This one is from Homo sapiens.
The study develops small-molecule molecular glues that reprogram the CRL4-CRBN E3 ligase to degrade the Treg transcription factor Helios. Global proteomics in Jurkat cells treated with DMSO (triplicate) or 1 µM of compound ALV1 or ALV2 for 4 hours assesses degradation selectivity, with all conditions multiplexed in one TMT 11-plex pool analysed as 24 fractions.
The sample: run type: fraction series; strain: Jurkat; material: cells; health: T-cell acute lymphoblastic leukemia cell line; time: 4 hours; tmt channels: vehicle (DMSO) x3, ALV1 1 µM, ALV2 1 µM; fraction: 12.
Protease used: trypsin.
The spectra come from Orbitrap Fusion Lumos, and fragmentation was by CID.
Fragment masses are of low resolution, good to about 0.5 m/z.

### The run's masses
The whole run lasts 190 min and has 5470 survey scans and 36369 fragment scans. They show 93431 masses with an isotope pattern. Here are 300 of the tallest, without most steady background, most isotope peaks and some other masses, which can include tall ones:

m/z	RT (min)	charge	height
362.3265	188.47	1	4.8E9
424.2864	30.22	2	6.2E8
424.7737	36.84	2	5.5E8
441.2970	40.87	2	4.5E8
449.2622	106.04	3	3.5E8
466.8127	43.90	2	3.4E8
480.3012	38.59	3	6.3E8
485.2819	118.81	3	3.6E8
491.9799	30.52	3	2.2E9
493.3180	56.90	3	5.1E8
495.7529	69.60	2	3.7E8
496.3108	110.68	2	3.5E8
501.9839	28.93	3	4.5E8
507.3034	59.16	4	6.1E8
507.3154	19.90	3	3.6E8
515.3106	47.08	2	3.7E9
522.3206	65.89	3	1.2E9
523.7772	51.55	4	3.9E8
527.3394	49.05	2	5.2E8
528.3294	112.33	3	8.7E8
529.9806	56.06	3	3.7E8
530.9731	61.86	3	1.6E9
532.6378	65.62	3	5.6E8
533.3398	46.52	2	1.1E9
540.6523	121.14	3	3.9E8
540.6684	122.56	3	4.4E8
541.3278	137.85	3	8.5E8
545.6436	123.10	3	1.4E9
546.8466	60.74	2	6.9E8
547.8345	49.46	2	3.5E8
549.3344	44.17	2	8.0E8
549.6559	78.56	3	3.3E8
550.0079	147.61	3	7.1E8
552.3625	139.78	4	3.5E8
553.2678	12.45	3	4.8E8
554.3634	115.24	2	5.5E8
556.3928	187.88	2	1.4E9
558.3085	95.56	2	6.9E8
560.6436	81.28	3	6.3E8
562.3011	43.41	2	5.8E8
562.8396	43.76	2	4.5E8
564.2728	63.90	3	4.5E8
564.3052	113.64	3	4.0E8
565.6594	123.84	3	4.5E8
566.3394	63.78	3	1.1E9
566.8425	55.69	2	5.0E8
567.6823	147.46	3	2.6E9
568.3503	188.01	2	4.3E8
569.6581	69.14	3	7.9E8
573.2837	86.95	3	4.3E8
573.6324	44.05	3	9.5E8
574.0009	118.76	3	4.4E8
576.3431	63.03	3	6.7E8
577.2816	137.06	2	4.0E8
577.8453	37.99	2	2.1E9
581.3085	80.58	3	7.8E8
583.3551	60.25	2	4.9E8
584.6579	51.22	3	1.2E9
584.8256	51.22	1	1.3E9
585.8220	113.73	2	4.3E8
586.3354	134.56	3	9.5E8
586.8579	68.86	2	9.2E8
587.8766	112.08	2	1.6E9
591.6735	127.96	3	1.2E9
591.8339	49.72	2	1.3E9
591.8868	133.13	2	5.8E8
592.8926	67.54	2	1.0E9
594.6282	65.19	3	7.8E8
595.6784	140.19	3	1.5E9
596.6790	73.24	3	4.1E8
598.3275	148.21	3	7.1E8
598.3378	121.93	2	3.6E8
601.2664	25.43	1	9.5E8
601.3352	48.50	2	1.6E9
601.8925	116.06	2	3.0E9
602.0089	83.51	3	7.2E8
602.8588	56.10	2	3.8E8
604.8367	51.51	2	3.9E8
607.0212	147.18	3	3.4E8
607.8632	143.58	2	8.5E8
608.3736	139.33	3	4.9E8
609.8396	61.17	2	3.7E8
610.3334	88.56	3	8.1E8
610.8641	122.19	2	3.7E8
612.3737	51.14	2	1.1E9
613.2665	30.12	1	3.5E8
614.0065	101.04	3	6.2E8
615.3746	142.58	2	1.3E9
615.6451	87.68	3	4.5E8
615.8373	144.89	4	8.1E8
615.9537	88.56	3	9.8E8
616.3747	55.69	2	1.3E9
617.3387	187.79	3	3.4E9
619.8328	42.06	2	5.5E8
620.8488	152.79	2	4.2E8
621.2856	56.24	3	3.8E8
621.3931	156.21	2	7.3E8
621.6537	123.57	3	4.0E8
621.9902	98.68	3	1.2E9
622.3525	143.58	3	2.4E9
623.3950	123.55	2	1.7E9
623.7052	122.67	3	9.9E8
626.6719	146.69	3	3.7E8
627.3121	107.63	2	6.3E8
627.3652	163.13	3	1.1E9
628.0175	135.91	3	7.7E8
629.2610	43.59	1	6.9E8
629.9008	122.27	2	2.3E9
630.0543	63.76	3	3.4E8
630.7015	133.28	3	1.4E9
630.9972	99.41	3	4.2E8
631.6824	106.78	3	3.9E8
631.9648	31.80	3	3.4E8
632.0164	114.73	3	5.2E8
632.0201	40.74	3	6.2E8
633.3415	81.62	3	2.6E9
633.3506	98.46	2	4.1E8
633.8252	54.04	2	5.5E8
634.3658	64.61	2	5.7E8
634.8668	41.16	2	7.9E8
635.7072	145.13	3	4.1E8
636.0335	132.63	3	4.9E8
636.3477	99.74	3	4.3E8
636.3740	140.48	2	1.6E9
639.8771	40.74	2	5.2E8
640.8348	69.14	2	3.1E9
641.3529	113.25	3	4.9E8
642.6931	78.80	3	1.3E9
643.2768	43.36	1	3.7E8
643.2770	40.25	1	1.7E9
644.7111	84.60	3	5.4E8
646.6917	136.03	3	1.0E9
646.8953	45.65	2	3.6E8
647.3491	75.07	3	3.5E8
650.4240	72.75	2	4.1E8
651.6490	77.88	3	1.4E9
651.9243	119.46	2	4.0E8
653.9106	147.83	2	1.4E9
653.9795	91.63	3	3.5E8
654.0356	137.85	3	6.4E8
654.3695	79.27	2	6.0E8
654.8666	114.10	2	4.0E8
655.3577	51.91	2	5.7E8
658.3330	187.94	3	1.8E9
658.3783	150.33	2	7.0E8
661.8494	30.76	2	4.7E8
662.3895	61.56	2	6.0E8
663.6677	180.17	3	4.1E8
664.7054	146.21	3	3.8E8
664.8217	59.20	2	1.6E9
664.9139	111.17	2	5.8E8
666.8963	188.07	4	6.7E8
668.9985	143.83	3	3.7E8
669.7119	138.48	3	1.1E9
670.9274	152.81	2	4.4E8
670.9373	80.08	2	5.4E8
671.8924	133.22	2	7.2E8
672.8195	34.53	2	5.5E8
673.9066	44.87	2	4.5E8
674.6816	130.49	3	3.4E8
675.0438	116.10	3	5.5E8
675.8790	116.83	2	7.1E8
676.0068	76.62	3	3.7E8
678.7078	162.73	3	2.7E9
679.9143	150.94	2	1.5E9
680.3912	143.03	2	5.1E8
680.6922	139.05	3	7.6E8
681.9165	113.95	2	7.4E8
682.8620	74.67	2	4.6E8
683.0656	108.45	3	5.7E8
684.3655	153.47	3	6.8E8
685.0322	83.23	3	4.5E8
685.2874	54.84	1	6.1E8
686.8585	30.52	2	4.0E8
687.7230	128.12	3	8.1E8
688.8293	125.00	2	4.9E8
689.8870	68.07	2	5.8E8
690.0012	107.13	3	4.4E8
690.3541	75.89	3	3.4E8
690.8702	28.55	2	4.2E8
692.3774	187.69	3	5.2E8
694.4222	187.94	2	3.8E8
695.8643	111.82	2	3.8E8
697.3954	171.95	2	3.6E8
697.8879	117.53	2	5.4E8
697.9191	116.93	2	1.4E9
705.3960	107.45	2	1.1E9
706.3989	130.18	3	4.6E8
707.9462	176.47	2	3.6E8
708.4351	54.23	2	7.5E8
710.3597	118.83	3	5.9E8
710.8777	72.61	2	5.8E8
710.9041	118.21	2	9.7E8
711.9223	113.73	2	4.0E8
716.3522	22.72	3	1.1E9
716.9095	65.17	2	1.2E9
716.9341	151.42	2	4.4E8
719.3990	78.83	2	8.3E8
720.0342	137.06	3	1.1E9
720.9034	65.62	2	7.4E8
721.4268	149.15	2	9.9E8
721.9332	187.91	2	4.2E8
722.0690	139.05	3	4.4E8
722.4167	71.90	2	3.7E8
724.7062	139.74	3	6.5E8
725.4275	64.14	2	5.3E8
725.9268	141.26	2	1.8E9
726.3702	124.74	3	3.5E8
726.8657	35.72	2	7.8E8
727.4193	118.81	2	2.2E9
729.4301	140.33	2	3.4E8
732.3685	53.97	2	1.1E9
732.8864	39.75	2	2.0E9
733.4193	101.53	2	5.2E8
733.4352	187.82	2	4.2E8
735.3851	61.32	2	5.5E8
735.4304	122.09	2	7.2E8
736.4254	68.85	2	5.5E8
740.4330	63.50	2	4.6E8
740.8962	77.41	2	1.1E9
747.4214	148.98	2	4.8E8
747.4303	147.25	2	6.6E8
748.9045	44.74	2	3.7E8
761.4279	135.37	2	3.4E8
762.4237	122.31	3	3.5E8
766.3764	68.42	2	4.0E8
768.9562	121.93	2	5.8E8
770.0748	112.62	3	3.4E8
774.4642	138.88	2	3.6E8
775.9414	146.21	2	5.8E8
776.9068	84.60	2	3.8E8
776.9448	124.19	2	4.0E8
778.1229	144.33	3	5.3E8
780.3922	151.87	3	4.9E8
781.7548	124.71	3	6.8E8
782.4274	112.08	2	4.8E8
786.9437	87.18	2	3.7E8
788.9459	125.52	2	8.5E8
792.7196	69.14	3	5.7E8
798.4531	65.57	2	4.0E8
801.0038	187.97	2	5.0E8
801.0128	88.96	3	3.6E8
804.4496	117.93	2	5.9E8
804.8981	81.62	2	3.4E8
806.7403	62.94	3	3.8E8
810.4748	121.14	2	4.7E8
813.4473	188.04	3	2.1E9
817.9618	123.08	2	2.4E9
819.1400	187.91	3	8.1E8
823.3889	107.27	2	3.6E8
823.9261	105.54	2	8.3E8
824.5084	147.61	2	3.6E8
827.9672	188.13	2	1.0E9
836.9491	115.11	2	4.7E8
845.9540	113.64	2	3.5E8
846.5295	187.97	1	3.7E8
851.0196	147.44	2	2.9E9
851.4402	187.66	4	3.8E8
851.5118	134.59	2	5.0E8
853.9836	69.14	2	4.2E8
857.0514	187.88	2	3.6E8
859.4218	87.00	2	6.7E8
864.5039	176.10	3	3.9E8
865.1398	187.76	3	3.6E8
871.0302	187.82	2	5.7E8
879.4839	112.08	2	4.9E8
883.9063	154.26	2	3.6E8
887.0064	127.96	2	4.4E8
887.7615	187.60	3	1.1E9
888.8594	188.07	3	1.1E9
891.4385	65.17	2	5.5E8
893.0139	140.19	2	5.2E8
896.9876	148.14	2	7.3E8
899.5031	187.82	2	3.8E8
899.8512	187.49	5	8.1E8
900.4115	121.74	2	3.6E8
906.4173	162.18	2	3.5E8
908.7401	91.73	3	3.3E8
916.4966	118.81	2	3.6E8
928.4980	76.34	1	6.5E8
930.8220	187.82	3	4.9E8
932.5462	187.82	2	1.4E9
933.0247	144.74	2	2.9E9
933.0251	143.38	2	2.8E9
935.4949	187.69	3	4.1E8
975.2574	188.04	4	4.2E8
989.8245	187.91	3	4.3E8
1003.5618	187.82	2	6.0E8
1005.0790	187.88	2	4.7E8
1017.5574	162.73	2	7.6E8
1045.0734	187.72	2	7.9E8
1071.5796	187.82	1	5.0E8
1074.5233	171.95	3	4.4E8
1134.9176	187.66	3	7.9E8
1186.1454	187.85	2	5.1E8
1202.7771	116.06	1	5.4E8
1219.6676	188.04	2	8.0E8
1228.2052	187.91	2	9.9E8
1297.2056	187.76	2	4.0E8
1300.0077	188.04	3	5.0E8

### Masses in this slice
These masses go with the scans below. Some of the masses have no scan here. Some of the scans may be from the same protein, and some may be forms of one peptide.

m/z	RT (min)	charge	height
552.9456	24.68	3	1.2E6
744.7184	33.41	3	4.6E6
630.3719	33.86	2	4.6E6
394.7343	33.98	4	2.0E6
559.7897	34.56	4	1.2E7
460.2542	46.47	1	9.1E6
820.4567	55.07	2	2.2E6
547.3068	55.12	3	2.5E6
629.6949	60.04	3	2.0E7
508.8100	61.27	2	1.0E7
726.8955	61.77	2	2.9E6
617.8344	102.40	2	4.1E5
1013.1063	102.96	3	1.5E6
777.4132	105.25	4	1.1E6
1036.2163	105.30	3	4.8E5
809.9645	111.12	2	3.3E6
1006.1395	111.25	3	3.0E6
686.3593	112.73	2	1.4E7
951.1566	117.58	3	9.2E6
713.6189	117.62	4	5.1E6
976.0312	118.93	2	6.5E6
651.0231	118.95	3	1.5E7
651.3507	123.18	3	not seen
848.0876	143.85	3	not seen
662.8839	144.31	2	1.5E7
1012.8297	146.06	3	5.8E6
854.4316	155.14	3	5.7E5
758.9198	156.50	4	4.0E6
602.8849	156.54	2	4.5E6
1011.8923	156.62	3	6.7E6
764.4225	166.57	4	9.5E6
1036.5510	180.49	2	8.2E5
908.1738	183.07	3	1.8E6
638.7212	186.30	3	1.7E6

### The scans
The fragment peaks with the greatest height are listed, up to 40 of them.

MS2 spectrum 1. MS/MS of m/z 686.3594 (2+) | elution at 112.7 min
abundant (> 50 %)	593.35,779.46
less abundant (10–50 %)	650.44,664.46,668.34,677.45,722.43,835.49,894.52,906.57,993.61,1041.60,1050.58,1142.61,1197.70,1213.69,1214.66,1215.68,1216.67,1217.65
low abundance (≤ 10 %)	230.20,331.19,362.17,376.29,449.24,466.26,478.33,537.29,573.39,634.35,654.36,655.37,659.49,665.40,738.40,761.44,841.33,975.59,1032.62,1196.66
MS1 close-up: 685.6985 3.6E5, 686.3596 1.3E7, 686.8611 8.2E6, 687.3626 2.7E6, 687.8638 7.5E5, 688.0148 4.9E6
Fragment matches:
* 331.19 = b1
* 362.17 = y3-17
* 449.24 = y4-17
* 466.26 = y4
* 478.33 = b2
* 537.29 = y5
* 593.35 = b3
* 650.44 = y6
* 677.45 = precursor-18^2
* 722.43 = b4
* 761.44 = y7-18
* 779.46 = y7
* 835.49 = b5
* 894.52 = y8
* 906.57 = b6
* 975.59 = b7-18
* 993.61 = b7
* 1032.62 = b8-18
* 1041.60 = y9
* 1050.58 = b8
* 1197.70 = b9
Leading candidate: [+229.1629]-TFDEIASGFR
Assignment confidence: 99%

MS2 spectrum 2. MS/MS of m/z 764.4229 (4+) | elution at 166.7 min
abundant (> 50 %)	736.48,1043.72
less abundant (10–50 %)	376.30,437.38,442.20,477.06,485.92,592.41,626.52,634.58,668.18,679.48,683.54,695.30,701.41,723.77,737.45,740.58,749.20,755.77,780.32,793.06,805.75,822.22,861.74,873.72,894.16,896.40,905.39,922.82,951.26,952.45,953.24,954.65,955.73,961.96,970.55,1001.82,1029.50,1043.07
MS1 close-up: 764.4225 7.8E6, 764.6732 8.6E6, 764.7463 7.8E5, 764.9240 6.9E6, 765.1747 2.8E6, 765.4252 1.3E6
Fragment matches:
* 376.30 = y1
* 437.38 = y6^2
* 485.92 = y7^2
* 592.41 = y3
* 626.52 = b4
* 679.48 = y4
* 683.54 = b5
* 701.41 = y17^3
* 723.77 = b13^2
* 736.48 = y5
* 737.45 = y5 isotope
* 740.58 = b6
* 780.32 = b14^2
* 805.75 = y12^2
* 861.74 = b15^2
* 905.39 = b16^2
* 922.82 = y14^2
* 951.26 = y15^2
* 954.65 = b8
* 955.73 = b8 isotope
* 961.96 = b17^2
* 970.55 = y7
* 1001.82 = y16^2
Leading candidate: [+229.1629]-ALVLGGVDVTGPHLYSIYPHGSTDK[+229.1629]
Assignment confidence: 99%

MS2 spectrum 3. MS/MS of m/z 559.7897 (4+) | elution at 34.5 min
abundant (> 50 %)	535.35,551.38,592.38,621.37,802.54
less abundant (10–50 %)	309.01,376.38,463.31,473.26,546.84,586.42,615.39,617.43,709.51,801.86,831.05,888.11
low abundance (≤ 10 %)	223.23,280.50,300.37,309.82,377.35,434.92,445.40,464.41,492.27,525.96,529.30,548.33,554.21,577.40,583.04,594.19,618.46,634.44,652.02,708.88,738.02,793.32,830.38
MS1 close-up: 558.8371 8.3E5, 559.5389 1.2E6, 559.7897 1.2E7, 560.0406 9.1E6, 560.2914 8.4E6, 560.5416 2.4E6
Fragment matches:
* 376.38 = y1
* 377.35 = y1 isotope
* 434.92 = b9^3
* 445.40 = y2-18
* 463.31 = y2
* 464.41 = y2 isotope
* 473.26 = b10^3
* 525.96 = y8^2
* 535.35 = b12^3
* 577.40 = y3
* 592.38 = b14^3
* 594.19 = b8^2
* 617.43 = y4-17
* 618.46 = y4-17 isotope
* 621.37 = b15^3 or b3-18
* 634.44 = y4
* 708.88 = b10^2
* 801.86 = b12^2
* 830.38 = b13^2
Leading candidate: [+229.1629]-RRPGLDFDDDGEGNSK[+229.1629]
Assignment confidence: 99%

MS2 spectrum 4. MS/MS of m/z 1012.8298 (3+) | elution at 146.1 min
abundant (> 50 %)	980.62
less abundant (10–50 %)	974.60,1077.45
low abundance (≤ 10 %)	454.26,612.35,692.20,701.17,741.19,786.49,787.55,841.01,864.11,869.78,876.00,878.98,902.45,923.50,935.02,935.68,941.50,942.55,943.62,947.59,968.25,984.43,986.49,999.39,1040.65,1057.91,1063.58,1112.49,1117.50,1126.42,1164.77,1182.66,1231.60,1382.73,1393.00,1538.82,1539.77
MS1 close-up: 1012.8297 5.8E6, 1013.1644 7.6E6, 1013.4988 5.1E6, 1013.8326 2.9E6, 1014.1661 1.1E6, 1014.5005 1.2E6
Fragment matches:
* 701.17 = b10-98^2
* 786.49 = y8
* 787.55 = y8 isotope
* 864.11 = b20^3
* 869.78 = b21-98^3
* 902.45 = b21^3
* 923.50 = y9
* 941.50 = b23-98^3
* 980.62 = precursor-98^3
* 999.39 = y16^2
* 1057.91 = b15^2
* 1077.45 = b16-98^2
* 1538.82 = y14
* 1539.77 = y14 isotope
Leading candidate: [+229.1629]-QGGAS[+79.9663]QSDK[+229.1629]TPEELFHPLGADSQV
Assignment confidence: 45%
Not ruled out: [+229.1629]-QGGASQS[+79.9663]DK[+229.1629]TPEELFHPLGADSQV 20%; [+229.1629]-QGGASQSDK[+229.1629]T[+79.9663]PEELFHPLGADSQV 10%

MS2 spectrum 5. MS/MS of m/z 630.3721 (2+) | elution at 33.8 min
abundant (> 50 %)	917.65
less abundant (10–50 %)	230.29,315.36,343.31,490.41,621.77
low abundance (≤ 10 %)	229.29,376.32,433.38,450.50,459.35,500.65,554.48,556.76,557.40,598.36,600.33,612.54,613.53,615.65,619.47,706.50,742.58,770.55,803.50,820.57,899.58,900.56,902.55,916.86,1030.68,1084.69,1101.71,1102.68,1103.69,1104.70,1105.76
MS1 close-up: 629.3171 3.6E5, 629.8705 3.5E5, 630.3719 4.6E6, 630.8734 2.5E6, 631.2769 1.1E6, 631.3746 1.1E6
Fragment matches:
* 315.36 = a1
* 343.31 = b1
* 376.32 = y1
* 433.38 = y2
* 459.35 = y7^2
* 490.41 = y3
* 554.48 = b3
* 619.47 = y4
* 621.77 = precursor-18^2
* 706.50 = y5
* 770.55 = b5
* 820.57 = y6
* 899.58 = y7-18
* 900.56 = y7-17
* 917.65 = y7
Leading candidate: [+229.1629]-LPNSEGGK[+229.1629]
Assignment confidence: 99%

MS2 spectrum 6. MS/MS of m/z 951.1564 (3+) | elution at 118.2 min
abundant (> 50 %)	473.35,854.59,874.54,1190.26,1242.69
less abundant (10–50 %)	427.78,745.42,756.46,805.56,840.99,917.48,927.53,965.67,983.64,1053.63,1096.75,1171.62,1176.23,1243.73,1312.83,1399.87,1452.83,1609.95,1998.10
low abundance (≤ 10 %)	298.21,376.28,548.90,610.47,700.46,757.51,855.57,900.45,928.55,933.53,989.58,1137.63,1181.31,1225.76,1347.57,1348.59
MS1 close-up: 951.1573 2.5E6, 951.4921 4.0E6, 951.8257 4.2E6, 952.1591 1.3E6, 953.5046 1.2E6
Fragment matches:
* 376.28 = y1
* 427.78 = y5^2
* 473.35 = b2 or y2
* 548.90 = y7^2
* 610.47 = y3
* 700.46 = y10^2
* 745.42 = b5
* 805.56 = y12^2
* 840.99 = y13^2
* 854.59 = y5
* 855.57 = y5 isotope
* 874.54 = b6
* 917.48 = a7
* 927.53 = b7-18
* 965.67 = y6-18
* 983.64 = y6
* 989.58 = y16^2
* 1096.75 = y7
* 1171.62 = b9
* 1190.26 = b20^2 or y20^2
* 1225.76 = y8
* 1242.69 = b10
* 1243.73 = b10 isotope
* 1312.83 = y9
* 1399.87 = y10
* 1452.83 = b12
* 1609.95 = y12
* 1998.10 = b17
Leading candidate: [+229.1629]-QDGSQEAPEAPLSSELEPFHPK[+229.1629]
Assignment confidence: 99%

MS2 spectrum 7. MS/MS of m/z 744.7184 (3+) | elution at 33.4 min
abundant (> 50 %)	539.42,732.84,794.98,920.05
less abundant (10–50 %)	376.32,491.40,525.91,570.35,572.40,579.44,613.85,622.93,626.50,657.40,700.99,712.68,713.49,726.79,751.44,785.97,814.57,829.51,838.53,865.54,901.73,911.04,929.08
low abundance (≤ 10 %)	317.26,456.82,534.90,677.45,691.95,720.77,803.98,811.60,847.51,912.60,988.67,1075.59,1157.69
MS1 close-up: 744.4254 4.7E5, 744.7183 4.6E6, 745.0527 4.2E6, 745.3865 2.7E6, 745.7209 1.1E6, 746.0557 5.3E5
Fragment matches:
* 317.26 = b1
* 376.32 = y1
* 456.82 = b8^2
* 491.40 = b9-18^2
* 534.90 = b10-18^2
* 539.42 = y2
* 570.35 = b11-18^2
* 572.40 = b4
* 579.44 = b11^2
* 613.85 = b12-18^2
* 622.93 = b12^2
* 626.50 = y3
* 657.40 = b13-18^2
* 700.99 = b14-18^2
* 713.49 = y4
* 751.44 = b15-18^2
* 794.98 = b16-18^2
* 803.98 = b16^2
* 811.60 = b7
* 814.57 = y5
* 838.53 = b17-18^2
* 847.51 = b17^2
* 912.60 = b8
* 920.05 = b18-18^2
* 929.08 = b18^2
* 988.67 = y7
* 1075.59 = y8
* 1157.69 = b11
Leading candidate: [+229.1629]-SPSAPAATSSASSSTSSYK[+229.1629]
Assignment confidence: 99%

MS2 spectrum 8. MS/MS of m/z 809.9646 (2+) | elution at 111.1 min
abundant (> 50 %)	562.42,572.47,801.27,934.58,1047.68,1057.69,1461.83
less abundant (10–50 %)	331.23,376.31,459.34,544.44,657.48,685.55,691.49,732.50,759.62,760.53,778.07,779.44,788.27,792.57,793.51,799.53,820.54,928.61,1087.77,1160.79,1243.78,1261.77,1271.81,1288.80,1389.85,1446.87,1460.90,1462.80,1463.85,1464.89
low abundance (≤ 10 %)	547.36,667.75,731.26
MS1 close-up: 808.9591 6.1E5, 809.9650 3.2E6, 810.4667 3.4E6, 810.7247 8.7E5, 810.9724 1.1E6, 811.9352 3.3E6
Fragment matches:
* 331.23 = b1
* 376.31 = y1
* 459.34 = b2
* 544.44 = a3 or y2-18
* 562.42 = y2
* 572.47 = b3
* 685.55 = b4
* 691.49 = y3
* 799.53 = b5
* 801.27 = precursor-18^2
* 820.54 = y4
* 928.61 = b6
* 934.58 = y5
* 1047.68 = y6
* 1057.69 = b7
* 1160.79 = y7
* 1243.78 = b8
* 1271.81 = y8-17
* 1288.80 = y8
Leading candidate: [+229.1629]-TQILNEEWK[+229.1629]
Assignment confidence: 99%

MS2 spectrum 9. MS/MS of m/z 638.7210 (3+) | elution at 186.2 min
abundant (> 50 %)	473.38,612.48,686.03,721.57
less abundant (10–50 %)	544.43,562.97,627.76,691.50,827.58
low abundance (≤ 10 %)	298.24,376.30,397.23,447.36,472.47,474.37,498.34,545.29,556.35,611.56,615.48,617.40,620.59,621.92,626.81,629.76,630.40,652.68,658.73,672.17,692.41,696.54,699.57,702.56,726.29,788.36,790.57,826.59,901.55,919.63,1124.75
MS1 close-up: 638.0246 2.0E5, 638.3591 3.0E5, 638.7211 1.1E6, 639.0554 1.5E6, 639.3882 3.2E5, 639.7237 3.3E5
Fragment matches:
* 376.30 = y1
* 473.38 = y2 or b3
* 498.34 = b8^2
* 544.43 = y3
* 545.29 = y3 isotope
* 562.97 = b9^2
* 612.48 = b10^2
* 686.03 = b11^2
* 691.50 = y4
* 692.41 = y4 isotope
* 699.57 = b5
* 721.57 = y11^2 or b12^2
* 790.57 = y5
* 827.58 = b6
* 901.55 = y6-18
* 919.63 = y6
* 1124.75 = b9
Leading candidate: [+229.1629]-VSGLIQPAEVFAPK[+229.1629]
Assignment confidence: 99%

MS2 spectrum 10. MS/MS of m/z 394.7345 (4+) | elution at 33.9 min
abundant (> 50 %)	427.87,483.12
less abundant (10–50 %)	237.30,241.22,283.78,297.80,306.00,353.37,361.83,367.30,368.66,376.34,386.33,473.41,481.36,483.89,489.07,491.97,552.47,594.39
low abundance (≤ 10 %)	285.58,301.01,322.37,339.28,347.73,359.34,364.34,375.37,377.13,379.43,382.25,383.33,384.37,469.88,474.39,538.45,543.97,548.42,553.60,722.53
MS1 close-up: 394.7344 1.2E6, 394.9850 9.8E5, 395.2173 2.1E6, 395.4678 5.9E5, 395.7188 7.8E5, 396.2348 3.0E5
Fragment matches:
* 237.30 = y2^2
* 241.22 = b2^2
* 297.80 = b3^2
* 306.00 = y3^2
* 339.28 = a1
* 359.34 = y1-17
* 361.83 = b4^2
* 367.30 = b1
* 368.66 = b7^3
* 376.34 = y1
* 379.43 = y4^2
* 427.87 = y5^2
* 473.41 = y2
* 474.39 = y2 isotope
* 481.36 = b2
* 491.97 = y6^2
* 548.42 = y7^2
* 552.47 = b7^2
* 594.39 = b3
* 722.53 = b4
Leading candidate: [+229.1629]-HNLQPFHPK[+229.1629]
Assignment confidence: 99%

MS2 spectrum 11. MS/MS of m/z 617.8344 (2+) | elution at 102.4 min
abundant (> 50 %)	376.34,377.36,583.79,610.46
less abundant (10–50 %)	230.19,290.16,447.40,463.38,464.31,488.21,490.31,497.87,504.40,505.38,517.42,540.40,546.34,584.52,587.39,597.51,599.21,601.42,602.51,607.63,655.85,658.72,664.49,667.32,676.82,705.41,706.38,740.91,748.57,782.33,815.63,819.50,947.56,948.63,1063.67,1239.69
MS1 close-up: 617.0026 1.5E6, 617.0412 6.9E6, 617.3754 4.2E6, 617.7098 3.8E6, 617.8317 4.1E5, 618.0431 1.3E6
Fragment matches: no ion series assigned
Leading candidate: unidentified

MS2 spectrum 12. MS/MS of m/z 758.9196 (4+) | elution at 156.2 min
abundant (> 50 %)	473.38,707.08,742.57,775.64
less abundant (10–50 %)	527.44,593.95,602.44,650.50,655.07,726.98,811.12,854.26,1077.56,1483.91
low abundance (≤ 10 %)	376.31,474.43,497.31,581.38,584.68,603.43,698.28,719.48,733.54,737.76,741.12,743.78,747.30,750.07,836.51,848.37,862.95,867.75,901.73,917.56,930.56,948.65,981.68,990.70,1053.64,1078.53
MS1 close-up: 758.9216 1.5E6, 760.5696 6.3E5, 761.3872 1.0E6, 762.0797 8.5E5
Fragment matches:
* 376.31 = y1
* 473.38 = y2
* 474.43 = y2 isotope
* 527.44 = y8^2
* 593.95 = b10^2
* 602.44 = y3
* 650.50 = b11^2
* 655.07 = y11^2
* 707.08 = b12^2
* 719.48 = b5
* 726.98 = y13^2
* 733.54 = b13-18^2
* 742.57 = b13^2
* 775.64 = y14^2
* 811.12 = y15^2
* 854.26 = b16-18^2
* 862.95 = b16^2
* 867.75 = y16^2
* 917.56 = b7
* 981.68 = b19-18^2
* 990.70 = b19^2
* 1053.64 = y8
* 1483.91 = b13
Leading candidate: [+229.1629]-ADTTTPTPTAILAPGSPASPPGSLEPK[+229.1629]
Assignment confidence: 90%

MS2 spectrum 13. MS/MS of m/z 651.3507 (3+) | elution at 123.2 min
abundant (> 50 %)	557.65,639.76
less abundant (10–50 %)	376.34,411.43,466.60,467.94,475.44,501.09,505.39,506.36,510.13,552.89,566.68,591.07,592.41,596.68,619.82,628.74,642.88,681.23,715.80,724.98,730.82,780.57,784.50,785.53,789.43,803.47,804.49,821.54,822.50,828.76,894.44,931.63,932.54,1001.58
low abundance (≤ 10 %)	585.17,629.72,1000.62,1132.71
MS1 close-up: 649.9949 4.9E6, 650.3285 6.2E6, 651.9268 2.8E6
Fragment matches:
* 376.34 = y1
* 411.43 = y6^2
* 467.94 = y7^2
* 501.09 = b7-18^2
* 505.39 = y2
* 506.36 = y2 isotope
* 510.13 = b7^2
* 557.65 = b8-18^2
* 566.68 = b8^2
* 585.17 = y9^2
* 592.41 = y3
* 681.23 = b11^2
* 784.50 = b5
* 803.47 = y6-18
* 821.54 = y6
* 822.50 = y6 isotope
* 931.63 = b6
* 1000.62 = b7-18
* 1001.58 = b7-17
Leading candidate: [+229.1629]-ESPLQFSLN[+0.9840]GGSEK[+229.1629]
Assignment confidence: 60%

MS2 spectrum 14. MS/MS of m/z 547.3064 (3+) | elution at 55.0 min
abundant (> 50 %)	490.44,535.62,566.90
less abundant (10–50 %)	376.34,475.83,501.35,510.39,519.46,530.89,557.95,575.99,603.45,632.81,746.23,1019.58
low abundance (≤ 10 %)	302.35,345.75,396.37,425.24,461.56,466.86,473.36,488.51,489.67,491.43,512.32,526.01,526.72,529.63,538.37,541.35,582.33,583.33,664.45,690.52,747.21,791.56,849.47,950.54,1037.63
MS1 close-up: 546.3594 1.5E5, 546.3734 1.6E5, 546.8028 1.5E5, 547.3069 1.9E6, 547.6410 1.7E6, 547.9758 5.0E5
Fragment matches:
* 302.35 = y3^2
* 345.75 = y4^2
* 376.34 = y1
* 396.37 = y5^2
* 425.24 = b6^2
* 466.86 = b7-18^2
* 473.36 = y2-17
* 475.83 = b7^2
* 490.44 = y2
* 491.43 = y2 isotope
* 510.39 = b8-18^2
* 519.46 = b8^2
* 541.35 = precursor-18^3
* 566.90 = b9-18^2
* 575.99 = b9^2
* 603.45 = y3
* 632.81 = b10^2
* 664.45 = b4
* 690.52 = y4
* 791.56 = y5
* 849.47 = b6
* 950.54 = b7
* 1019.58 = b8-18
* 1037.63 = b8
Leading candidate: [+229.1629]-SFAEGQTSINK[+229.1629]
Assignment confidence: 99%

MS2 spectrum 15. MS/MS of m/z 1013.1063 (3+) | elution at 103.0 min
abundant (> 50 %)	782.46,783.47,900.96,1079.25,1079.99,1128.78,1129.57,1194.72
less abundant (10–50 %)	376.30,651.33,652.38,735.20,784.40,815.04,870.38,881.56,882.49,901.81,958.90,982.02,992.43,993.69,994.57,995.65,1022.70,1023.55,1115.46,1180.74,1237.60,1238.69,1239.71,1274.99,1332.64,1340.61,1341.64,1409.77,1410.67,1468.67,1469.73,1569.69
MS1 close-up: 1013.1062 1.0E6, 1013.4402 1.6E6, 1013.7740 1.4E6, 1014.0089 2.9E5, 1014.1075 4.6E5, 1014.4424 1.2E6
Fragment matches:
* 376.30 = y1
* 651.33 = y3
* 652.38 = y3 isotope
* 735.20 = b9^2
* 782.46 = y4
* 783.47 = y4 isotope
* 815.04 = b10^2
* 870.38 = b5
* 881.56 = y5
* 882.49 = y5 isotope
* 900.96 = b12^2
* 994.57 = y6
* 1022.70 = b15^2
* 1079.25 = b16^2
* 1128.78 = b17^2
* 1180.74 = y8
* 1237.60 = y9
* 1274.99 = y19^2
* 1340.61 = b8 or y20^2
* 1409.77 = y11
* 1468.67 = b9
* 1569.69 = y12
Leading candidate: [+229.1629]-QMHEDYC[+57.0215]FQC[+57.0215]GDGGELVMC[+57.0215]DK[+229.1629]
Assignment confidence: 99%

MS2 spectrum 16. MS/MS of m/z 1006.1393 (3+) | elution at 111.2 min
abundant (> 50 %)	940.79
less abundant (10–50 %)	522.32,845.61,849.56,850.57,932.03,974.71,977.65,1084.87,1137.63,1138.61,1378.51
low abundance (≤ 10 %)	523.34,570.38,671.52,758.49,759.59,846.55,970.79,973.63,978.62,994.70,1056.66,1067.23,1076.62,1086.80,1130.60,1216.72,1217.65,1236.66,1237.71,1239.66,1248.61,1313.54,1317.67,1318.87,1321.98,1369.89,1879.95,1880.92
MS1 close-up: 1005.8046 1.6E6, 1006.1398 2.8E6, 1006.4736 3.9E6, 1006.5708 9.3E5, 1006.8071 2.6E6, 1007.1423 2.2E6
Fragment matches:
* 522.32 = y4
* 523.34 = y4 isotope
* 570.38 = b3
* 671.52 = b4
* 758.49 = b5
* 759.59 = b5 isotope
* 845.61 = b6
* 846.55 = b6 isotope
* 849.56 = y7
* 940.79 = b15^2
* 977.65 = y8
* 978.62 = y8 isotope
* 1056.66 = b8
* 1084.87 = b17^2
* 1086.80 = y18^2
* 1137.63 = y9
* 1138.61 = y9 isotope
* 1216.72 = b9
* 1217.65 = b9 isotope
* 1236.66 = y10
* 1317.67 = b10
* 1318.87 = b10 isotope
* 1378.51 = b22^2
* 1879.95 = b15
Leading candidate: [+229.1629]-LQVTSSPNC[+57.0215]TDM[+15.9949]SNVC[+57.0215]QPTEFISR
Assignment confidence: 99%

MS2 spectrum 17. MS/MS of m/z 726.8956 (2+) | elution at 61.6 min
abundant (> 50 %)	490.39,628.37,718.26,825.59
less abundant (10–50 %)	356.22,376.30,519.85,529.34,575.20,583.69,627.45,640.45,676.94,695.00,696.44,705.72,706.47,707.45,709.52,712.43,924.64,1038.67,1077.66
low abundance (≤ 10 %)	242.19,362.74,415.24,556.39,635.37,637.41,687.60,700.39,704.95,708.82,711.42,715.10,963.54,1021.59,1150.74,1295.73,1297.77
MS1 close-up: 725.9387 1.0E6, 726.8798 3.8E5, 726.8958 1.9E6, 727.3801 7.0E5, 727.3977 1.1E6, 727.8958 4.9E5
Fragment matches:
* 376.30 = y1
* 415.24 = b3
* 490.39 = y2
* 519.85 = y7^2
* 529.34 = b4
* 627.45 = y3
* 628.37 = b5
* 640.45 = y9^2
* 706.47 = y4-18
* 711.42 = b6-18
* 712.43 = b6-17
* 718.26 = precursor-18^2
* 825.59 = y5
* 924.64 = y6
* 963.54 = b8
* 1021.59 = y7-17
* 1038.67 = y7
* 1077.66 = b9
Leading candidate: [+42.0106]-MLQNVTPHNK[+229.1629]
Assignment confidence: 99%

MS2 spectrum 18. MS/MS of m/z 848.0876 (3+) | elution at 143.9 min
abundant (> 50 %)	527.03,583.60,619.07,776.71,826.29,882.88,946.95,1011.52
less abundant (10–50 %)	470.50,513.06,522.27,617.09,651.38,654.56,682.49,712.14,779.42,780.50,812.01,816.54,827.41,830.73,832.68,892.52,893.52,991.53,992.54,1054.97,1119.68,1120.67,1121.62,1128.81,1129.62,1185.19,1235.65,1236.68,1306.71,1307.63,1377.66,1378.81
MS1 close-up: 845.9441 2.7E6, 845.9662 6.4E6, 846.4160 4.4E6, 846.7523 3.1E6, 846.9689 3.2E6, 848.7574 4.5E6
Fragment matches:
* 470.50 = b6^2
* 522.27 = y4
* 527.03 = b7^2
* 583.60 = b8^2
* 619.07 = b9^2
* 651.38 = y5
* 654.56 = b10^2
* 682.49 = b4
* 712.14 = b11^2
* 776.71 = b12^2
* 779.42 = y6
* 780.50 = y6 isotope
* 826.29 = b13^2
* 882.88 = b14^2
* 892.52 = y7
* 893.52 = y7 isotope
* 946.95 = b15^2
* 991.53 = y8
* 1054.97 = b17^2
* 1235.65 = y10
* 1236.68 = b9
* 1306.71 = y11
* 1307.63 = y11 isotope
* 1377.66 = y12
* 1378.81 = y12 isotope
Leading candidate: [+229.1629]-SMPHQEILAADEVLQESEMR
Assignment confidence: 99%

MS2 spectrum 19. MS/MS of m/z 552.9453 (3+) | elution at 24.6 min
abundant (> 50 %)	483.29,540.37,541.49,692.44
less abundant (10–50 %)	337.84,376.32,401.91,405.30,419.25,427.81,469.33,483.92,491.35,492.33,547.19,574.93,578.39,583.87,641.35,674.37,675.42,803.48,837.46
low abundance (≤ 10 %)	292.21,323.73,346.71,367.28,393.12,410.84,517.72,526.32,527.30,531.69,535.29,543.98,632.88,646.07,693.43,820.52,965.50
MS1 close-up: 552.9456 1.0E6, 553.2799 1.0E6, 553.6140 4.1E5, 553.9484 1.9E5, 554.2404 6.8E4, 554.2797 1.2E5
Fragment matches:
* 337.84 = b3^2 or y4-18^2
* 346.71 = y4^2
* 367.28 = b1
* 376.32 = y1
* 401.91 = y5-18^2
* 410.84 = y5^2
* 419.25 = b4^2
* 483.29 = b5^2
* 491.35 = y2
* 527.30 = b2
* 540.37 = b6^2
* 547.19 = precursor-18^3
* 574.93 = b7-18^2
* 578.39 = y3
* 583.87 = b7^2
* 641.35 = b8^2
* 646.07 = y8^2
* 674.37 = b3
* 692.44 = y4
* 693.43 = y4 isotope
* 803.48 = y5-17
* 820.52 = y5
* 837.46 = b4
* 965.50 = b5
Leading candidate: [+229.1629]-HC[+57.0215]FYQNSDK[+229.1629]
Assignment confidence: 99%

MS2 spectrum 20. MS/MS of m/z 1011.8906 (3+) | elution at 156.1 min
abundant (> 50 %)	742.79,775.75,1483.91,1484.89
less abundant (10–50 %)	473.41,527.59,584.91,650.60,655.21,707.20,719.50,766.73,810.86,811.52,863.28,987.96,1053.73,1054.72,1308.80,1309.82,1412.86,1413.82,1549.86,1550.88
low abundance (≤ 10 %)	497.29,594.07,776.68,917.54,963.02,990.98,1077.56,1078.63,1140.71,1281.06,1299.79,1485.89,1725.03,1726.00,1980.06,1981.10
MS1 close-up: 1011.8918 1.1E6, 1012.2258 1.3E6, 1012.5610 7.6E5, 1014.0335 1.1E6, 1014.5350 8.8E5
Fragment matches:
* 473.41 = y2
* 527.59 = y8^2
* 594.07 = b10^2
* 650.60 = b11^2
* 655.21 = y11^2
* 707.20 = b12^2
* 719.50 = b5
* 742.79 = b13^2
* 766.73 = y14-18^2
* 775.75 = y14^2
* 810.86 = y15^2 or b15-18^2
* 863.28 = b16^2
* 917.54 = b7
* 990.98 = b19^2
* 1053.73 = y8
* 1054.72 = y8 isotope
* 1140.71 = y9
* 1281.06 = b25^2
* 1299.79 = b11
* 1308.80 = y11
* 1309.82 = y11 isotope
* 1412.86 = b12
* 1413.82 = b12 isotope
* 1483.91 = b13
* 1484.89 = b13 isotope
* 1549.86 = y14
* 1550.88 = y14 isotope
* 1725.03 = b16
* 1980.06 = b19
Leading candidate: [+229.1629]-ADTTTPTPTAILAPGSPASPPGSLEPK[+229.1629] at M+1
Assignment confidence: 90%

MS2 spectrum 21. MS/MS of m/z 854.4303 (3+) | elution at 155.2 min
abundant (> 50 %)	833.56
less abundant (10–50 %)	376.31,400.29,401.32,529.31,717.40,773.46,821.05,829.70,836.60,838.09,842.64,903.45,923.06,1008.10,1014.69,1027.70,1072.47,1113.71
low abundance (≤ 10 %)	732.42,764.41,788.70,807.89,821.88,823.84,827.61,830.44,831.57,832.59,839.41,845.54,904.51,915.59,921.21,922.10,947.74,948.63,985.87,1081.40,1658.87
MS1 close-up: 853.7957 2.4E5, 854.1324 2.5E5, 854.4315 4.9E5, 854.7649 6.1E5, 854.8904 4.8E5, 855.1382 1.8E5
Fragment matches:
* 400.29 = y3
* 529.31 = y4
* 717.40 = y6
* 764.41 = b12-18^2
* 773.46 = b12^2
* 821.05 = b13-18^2
* 823.84 = y15^2
* 830.44 = b13^2
* 903.45 = y8
* 904.51 = y8 isotope
* 915.59 = b6
* 923.06 = b15^2
* 1008.10 = b17-18^2
* 1014.69 = b7
* 1081.40 = b18^2
* 1113.71 = b8
* 1658.87 = b13
Leading candidate: [+229.1629]-ENLTDLVVDTDTLGESTQ[+0.9840]PQR
Assignment confidence: 65%
Not ruled out: [+229.1629]-ENLTDLVVDTDTLGESTQPQ[+0.9840]R 25%

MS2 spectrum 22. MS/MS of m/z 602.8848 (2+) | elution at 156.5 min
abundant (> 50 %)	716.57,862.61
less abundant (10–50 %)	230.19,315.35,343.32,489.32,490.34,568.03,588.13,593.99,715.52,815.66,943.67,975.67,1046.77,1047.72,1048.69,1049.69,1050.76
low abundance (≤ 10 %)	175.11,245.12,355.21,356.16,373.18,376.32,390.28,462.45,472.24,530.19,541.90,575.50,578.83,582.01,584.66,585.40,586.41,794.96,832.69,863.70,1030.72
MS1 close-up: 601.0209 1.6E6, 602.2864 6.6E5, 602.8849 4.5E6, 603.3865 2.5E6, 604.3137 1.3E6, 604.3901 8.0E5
Fragment matches:
* 175.11 = y1
* 315.35 = a1
* 343.32 = b1
* 373.18 = y3-17
* 390.28 = y3
* 462.45 = a2
* 489.32 = y4
* 490.34 = b2
* 575.50 = a3
* 593.99 = precursor-18^2
* 715.52 = y6
* 716.57 = b4
* 815.66 = b5
* 862.61 = y7
* 863.70 = y7 isotope
* 943.67 = b6
* 1030.72 = b7
Leading candidate: [+229.1629]-IFLLVQSR
Assignment confidence: 99%

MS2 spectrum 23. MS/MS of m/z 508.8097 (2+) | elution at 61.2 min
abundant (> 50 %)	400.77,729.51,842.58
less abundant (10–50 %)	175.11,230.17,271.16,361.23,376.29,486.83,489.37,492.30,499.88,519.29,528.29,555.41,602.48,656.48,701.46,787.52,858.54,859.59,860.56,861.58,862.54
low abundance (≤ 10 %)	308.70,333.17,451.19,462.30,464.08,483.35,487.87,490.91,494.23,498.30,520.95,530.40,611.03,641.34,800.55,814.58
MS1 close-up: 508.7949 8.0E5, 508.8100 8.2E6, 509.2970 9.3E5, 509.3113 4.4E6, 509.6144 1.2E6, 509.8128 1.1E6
Fragment matches:
* 175.11 = y1
* 271.16 = y2-17
* 333.17 = a1
* 361.23 = b1
* 462.30 = b2
* 498.30 = y4
* 499.88 = precursor-18^2
* 519.29 = b3
* 555.41 = y5
* 656.48 = y6
* 701.46 = a5
* 729.51 = b5
* 814.58 = a6
* 842.58 = b6
Leading candidate: [+229.1629]-MTGPILR
Assignment confidence: 98%

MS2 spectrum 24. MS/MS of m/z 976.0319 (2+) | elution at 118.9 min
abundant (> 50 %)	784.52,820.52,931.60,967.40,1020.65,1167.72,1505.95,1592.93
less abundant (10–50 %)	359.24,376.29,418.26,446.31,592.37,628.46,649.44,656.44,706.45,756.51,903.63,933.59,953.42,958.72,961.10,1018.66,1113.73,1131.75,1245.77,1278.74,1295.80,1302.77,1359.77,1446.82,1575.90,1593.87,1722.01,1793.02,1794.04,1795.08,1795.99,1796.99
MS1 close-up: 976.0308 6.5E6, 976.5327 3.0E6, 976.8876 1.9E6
Fragment matches:
* 359.24 = b1
* 376.29 = y1
* 418.26 = a2
* 446.31 = b2
* 592.37 = y3
* 628.46 = a4
* 649.44 = y4
* 656.44 = b4
* 706.45 = y5
* 756.51 = a5
* 784.52 = b5
* 820.52 = y6
* 903.63 = a6
* 931.60 = b6
* 933.59 = y7
* 967.40 = precursor-18^2
* 1018.66 = b7
* 1020.65 = y8
* 1113.73 = b8-18
* 1131.75 = b8
* 1167.72 = y9
* 1245.77 = b9
* 1278.74 = y10-17
* 1295.80 = y10
* 1302.77 = b10
* 1359.77 = b11
* 1446.82 = b12
* 1505.95 = y12
* 1575.90 = b13
* 1592.93 = y13
* 1593.87 = y13 isotope
Leading candidate: [+229.1629]-ESPLQFSLNGGSEK[+229.1629]
Assignment confidence: 99%

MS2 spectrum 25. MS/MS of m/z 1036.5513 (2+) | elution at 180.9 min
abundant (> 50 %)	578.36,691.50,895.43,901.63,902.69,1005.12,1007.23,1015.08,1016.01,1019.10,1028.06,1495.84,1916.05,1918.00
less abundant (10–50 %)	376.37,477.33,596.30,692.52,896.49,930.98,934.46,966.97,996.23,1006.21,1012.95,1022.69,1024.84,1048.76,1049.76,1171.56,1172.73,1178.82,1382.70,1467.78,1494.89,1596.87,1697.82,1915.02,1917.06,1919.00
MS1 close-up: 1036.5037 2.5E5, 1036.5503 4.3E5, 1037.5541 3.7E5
Fragment matches:
* 376.37 = y1
* 477.33 = y2
* 578.36 = y3
* 901.63 = b6
* 902.69 = b6 isotope
* 1024.84 = y7
* 1048.76 = b7
* 1171.56 = y8
* 1172.73 = y8 isotope
* 1494.89 = b11
Leading candidate: [+229.1629]-DGRMLVM[+15.9949]DM[+15.9949]IATTK[+229.1629]
Assignment confidence: 60%

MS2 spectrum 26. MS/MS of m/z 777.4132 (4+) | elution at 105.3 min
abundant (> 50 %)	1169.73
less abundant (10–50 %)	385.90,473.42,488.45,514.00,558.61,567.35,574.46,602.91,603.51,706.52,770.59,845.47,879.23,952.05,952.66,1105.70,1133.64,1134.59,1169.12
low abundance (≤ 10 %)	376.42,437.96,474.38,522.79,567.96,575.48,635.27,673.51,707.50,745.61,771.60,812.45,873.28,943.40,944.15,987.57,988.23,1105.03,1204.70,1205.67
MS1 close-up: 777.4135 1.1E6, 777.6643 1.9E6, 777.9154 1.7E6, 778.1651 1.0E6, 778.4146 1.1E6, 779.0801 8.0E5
Fragment matches:
* 376.42 = y1
* 385.90 = y5^2
* 473.42 = y2
* 474.38 = y2 isotope
* 488.45 = b7^2
* 567.35 = b9^2
* 574.46 = y3
* 575.48 = y3 isotope
* 602.91 = y15^3 or b10^2
* 635.27 = y16^3
* 673.51 = y4
* 706.52 = b4
* 707.50 = b4 isotope
* 770.59 = y5
* 771.60 = y5 isotope
* 952.05 = y16^2
* 987.57 = y17^2
* 1105.03 = b20^2
* 1133.64 = b9
* 1134.59 = b9 isotope
* 1169.12 = b21^2
* 1204.70 = b10
* 1205.67 = b10 isotope
Leading candidate: [+229.1629]-MTPFPATSAAPEPHPSTSTAQPVTPK[+229.1629]
Assignment confidence: 90%

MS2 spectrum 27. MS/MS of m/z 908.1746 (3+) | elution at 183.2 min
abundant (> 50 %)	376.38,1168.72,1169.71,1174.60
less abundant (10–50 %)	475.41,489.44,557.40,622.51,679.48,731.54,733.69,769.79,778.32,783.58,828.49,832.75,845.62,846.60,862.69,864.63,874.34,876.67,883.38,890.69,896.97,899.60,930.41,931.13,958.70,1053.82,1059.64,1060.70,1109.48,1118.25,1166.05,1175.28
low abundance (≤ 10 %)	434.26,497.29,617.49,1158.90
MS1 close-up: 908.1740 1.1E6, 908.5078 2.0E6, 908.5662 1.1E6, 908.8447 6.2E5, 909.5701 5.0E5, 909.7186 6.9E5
Fragment matches:
* 376.38 = y1
* 489.44 = y2
* 557.40 = b3
* 617.49 = y3
* 731.54 = y4
* 733.69 = b13^2
* 778.32 = y12^2
* 828.49 = y5-17
* 832.75 = b15^2
* 845.62 = y5
* 846.60 = y5 isotope
* 874.34 = b16-18^2
* 883.38 = b16^2
* 958.70 = y6
* 1053.82 = b19^2
* 1059.64 = y7
* 1060.70 = y7 isotope
* 1158.90 = y8
* 1168.72 = b10
* 1169.71 = b10 isotope
* 1174.60 = b21^2
Leading candidate: [+229.1629]-VLN[+0.9840]GPEGDGVPEAVVTLNNQIK[+229.1629]
Assignment confidence: 80%

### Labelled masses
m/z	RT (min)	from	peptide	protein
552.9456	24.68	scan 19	[+229.1629]-HC[+57.0215]FYQNSDK[+229.1629]	ESCO2
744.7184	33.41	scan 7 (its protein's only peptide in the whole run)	[+229.1629]-SPSAPAATSSASSSTSSYK[+229.1629]	LRRC41 (rests on one peptide)
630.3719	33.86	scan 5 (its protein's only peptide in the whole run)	[+229.1629]-LPNSEGGK[+229.1629]	NOPCHAP1 (rests on one peptide)
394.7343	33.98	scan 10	[+229.1629]-HNLQPFHPK[+229.1629]	RAPGEF6
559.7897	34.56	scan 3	[+229.1629]-RRPGLDFDDDGEGNSK[+229.1629]	ARNT
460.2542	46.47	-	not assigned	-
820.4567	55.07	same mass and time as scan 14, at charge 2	[+229.1629]-SFAEGQTSINK[+229.1629]	NSD3
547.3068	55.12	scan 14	[+229.1629]-SFAEGQTSINK[+229.1629]	NSD3
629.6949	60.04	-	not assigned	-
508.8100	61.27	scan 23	[+229.1629]-MTGPILR	BCL11B
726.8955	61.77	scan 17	[+42.0106]-MLQNVTPHNK[+229.1629]	BRD2
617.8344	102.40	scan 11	not assigned	-
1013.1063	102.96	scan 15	[+229.1629]-QMHEDYC[+57.0215]FQC[+57.0215]GDGGELVMC[+57.0215]DK[+229.1629]	NSD3
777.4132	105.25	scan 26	[+229.1629]-MTPFPATSAAPEPHPSTSTAQPVTPK[+229.1629]	MDC1
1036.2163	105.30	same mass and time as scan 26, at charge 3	[+229.1629]-MTPFPATSAAPEPHPSTSTAQPVTPK[+229.1629]	MDC1
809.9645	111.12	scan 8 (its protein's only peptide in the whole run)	[+229.1629]-TQILNEEWK[+229.1629]	EZH1 (rests on one peptide)
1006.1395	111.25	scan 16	[+229.1629]-LQVTSSPNC[+57.0215]TDM[+15.9949]SNVC[+57.0215]QPTEFISR	ARNT
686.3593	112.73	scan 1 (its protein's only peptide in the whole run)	[+229.1629]-TFDEIASGFR	SLC2A1 (rests on one peptide)
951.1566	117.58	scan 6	[+229.1629]-QDGSQEAPEAPLSSELEPFHPK[+229.1629]	MDC1
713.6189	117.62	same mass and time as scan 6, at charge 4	[+229.1629]-QDGSQEAPEAPLSSELEPFHPK[+229.1629]	MDC1
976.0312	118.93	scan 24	[+229.1629]-ESPLQFSLNGGSEK[+229.1629]	RAPGEF6
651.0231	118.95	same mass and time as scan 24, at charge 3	[+229.1629]-ESPLQFSLNGGSEK[+229.1629]	RAPGEF6
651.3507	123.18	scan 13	[+229.1629]-ESPLQFSLN[+0.9840]GGSEK[+229.1629] (uncertain)	RAPGEF6, if the peptide is right
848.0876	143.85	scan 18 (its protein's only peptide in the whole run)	[+229.1629]-SMPHQEILAADEVLQESEMR	ZNF148 (rests on one peptide)
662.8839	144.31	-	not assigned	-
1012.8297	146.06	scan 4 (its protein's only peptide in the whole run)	[+229.1629]-QGGAS[+79.9663]QSDK[+229.1629]TPEELFHPLGADSQV (only a guess)	SLC2A1, if the peptide is right (rests on one peptide)
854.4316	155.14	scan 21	[+229.1629]-ENLTDLVVDTDTLGESTQ[+0.9840]PQR (site uncertain)	MDC1
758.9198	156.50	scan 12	[+229.1629]-ADTTTPTPTAILAPGSPASPPGSLEPK[+229.1629]	BRD2
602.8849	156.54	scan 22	[+229.1629]-IFLLVQSR	KCT2 (or a close relative)
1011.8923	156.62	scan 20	[+229.1629]-ADTTTPTPTAILAPGSPASPPGSLEPK[+229.1629] at M+1	BRD2
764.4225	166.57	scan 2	[+229.1629]-ALVLGGVDVTGPHLYSIYPHGSTDK[+229.1629]	PSMB7
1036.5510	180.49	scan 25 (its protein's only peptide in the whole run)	[+229.1629]-DGRMLVM[+15.9949]DM[+15.9949]IATTK[+229.1629] (uncertain)	VRTN, if the peptide is right (rests on one peptide)
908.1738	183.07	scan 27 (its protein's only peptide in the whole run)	[+229.1629]-VLN[+0.9840]GPEGDGVPEAVVTLNNQIK[+229.1629] (uncertain)	NOMO1 (or a close relative), if the peptide is right (rests on one peptide)
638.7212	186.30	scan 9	[+229.1629]-VSGLIQPAEVFAPK[+229.1629]	SBF2

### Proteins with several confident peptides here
- Scans 3 and 16: 2 peptides of Aryl hydrocarbon receptor nuclear translocator (ARNT, P27540). These scans cover residues 43-58 and 343-366 of its 789 residues.
- Scans 6, 21 and 26: 3 peptides of Mediator of DNA damage checkpoint protein 1 (MDC1, Q14676). These scans cover residues 643-663, 1083-1104 and 1115-1140 of its 2089 residues.
- Scans 10 and 24: 2 peptides of Rap guanine nucleotide exchange factor 6 (RAPGEF6, Q8TEU7). These scans cover residues 539-552 and 1573-1581 of its 1601 residues. Scan 13 may belong here too.
- Scans 12, 17 and 20: 2 peptides of Bromodomain-containing protein 2 (BRD2, P25440). These scans cover residues 1-10 and 283-309 of its 801 residues.
- Scans 14 and 15: 2 peptides of Histone-lysine N-methyltransferase NSD3 (NSD3, Q9BZ95). These scans cover residues 1025-1035 and 1318-1338 of its 1437 residues.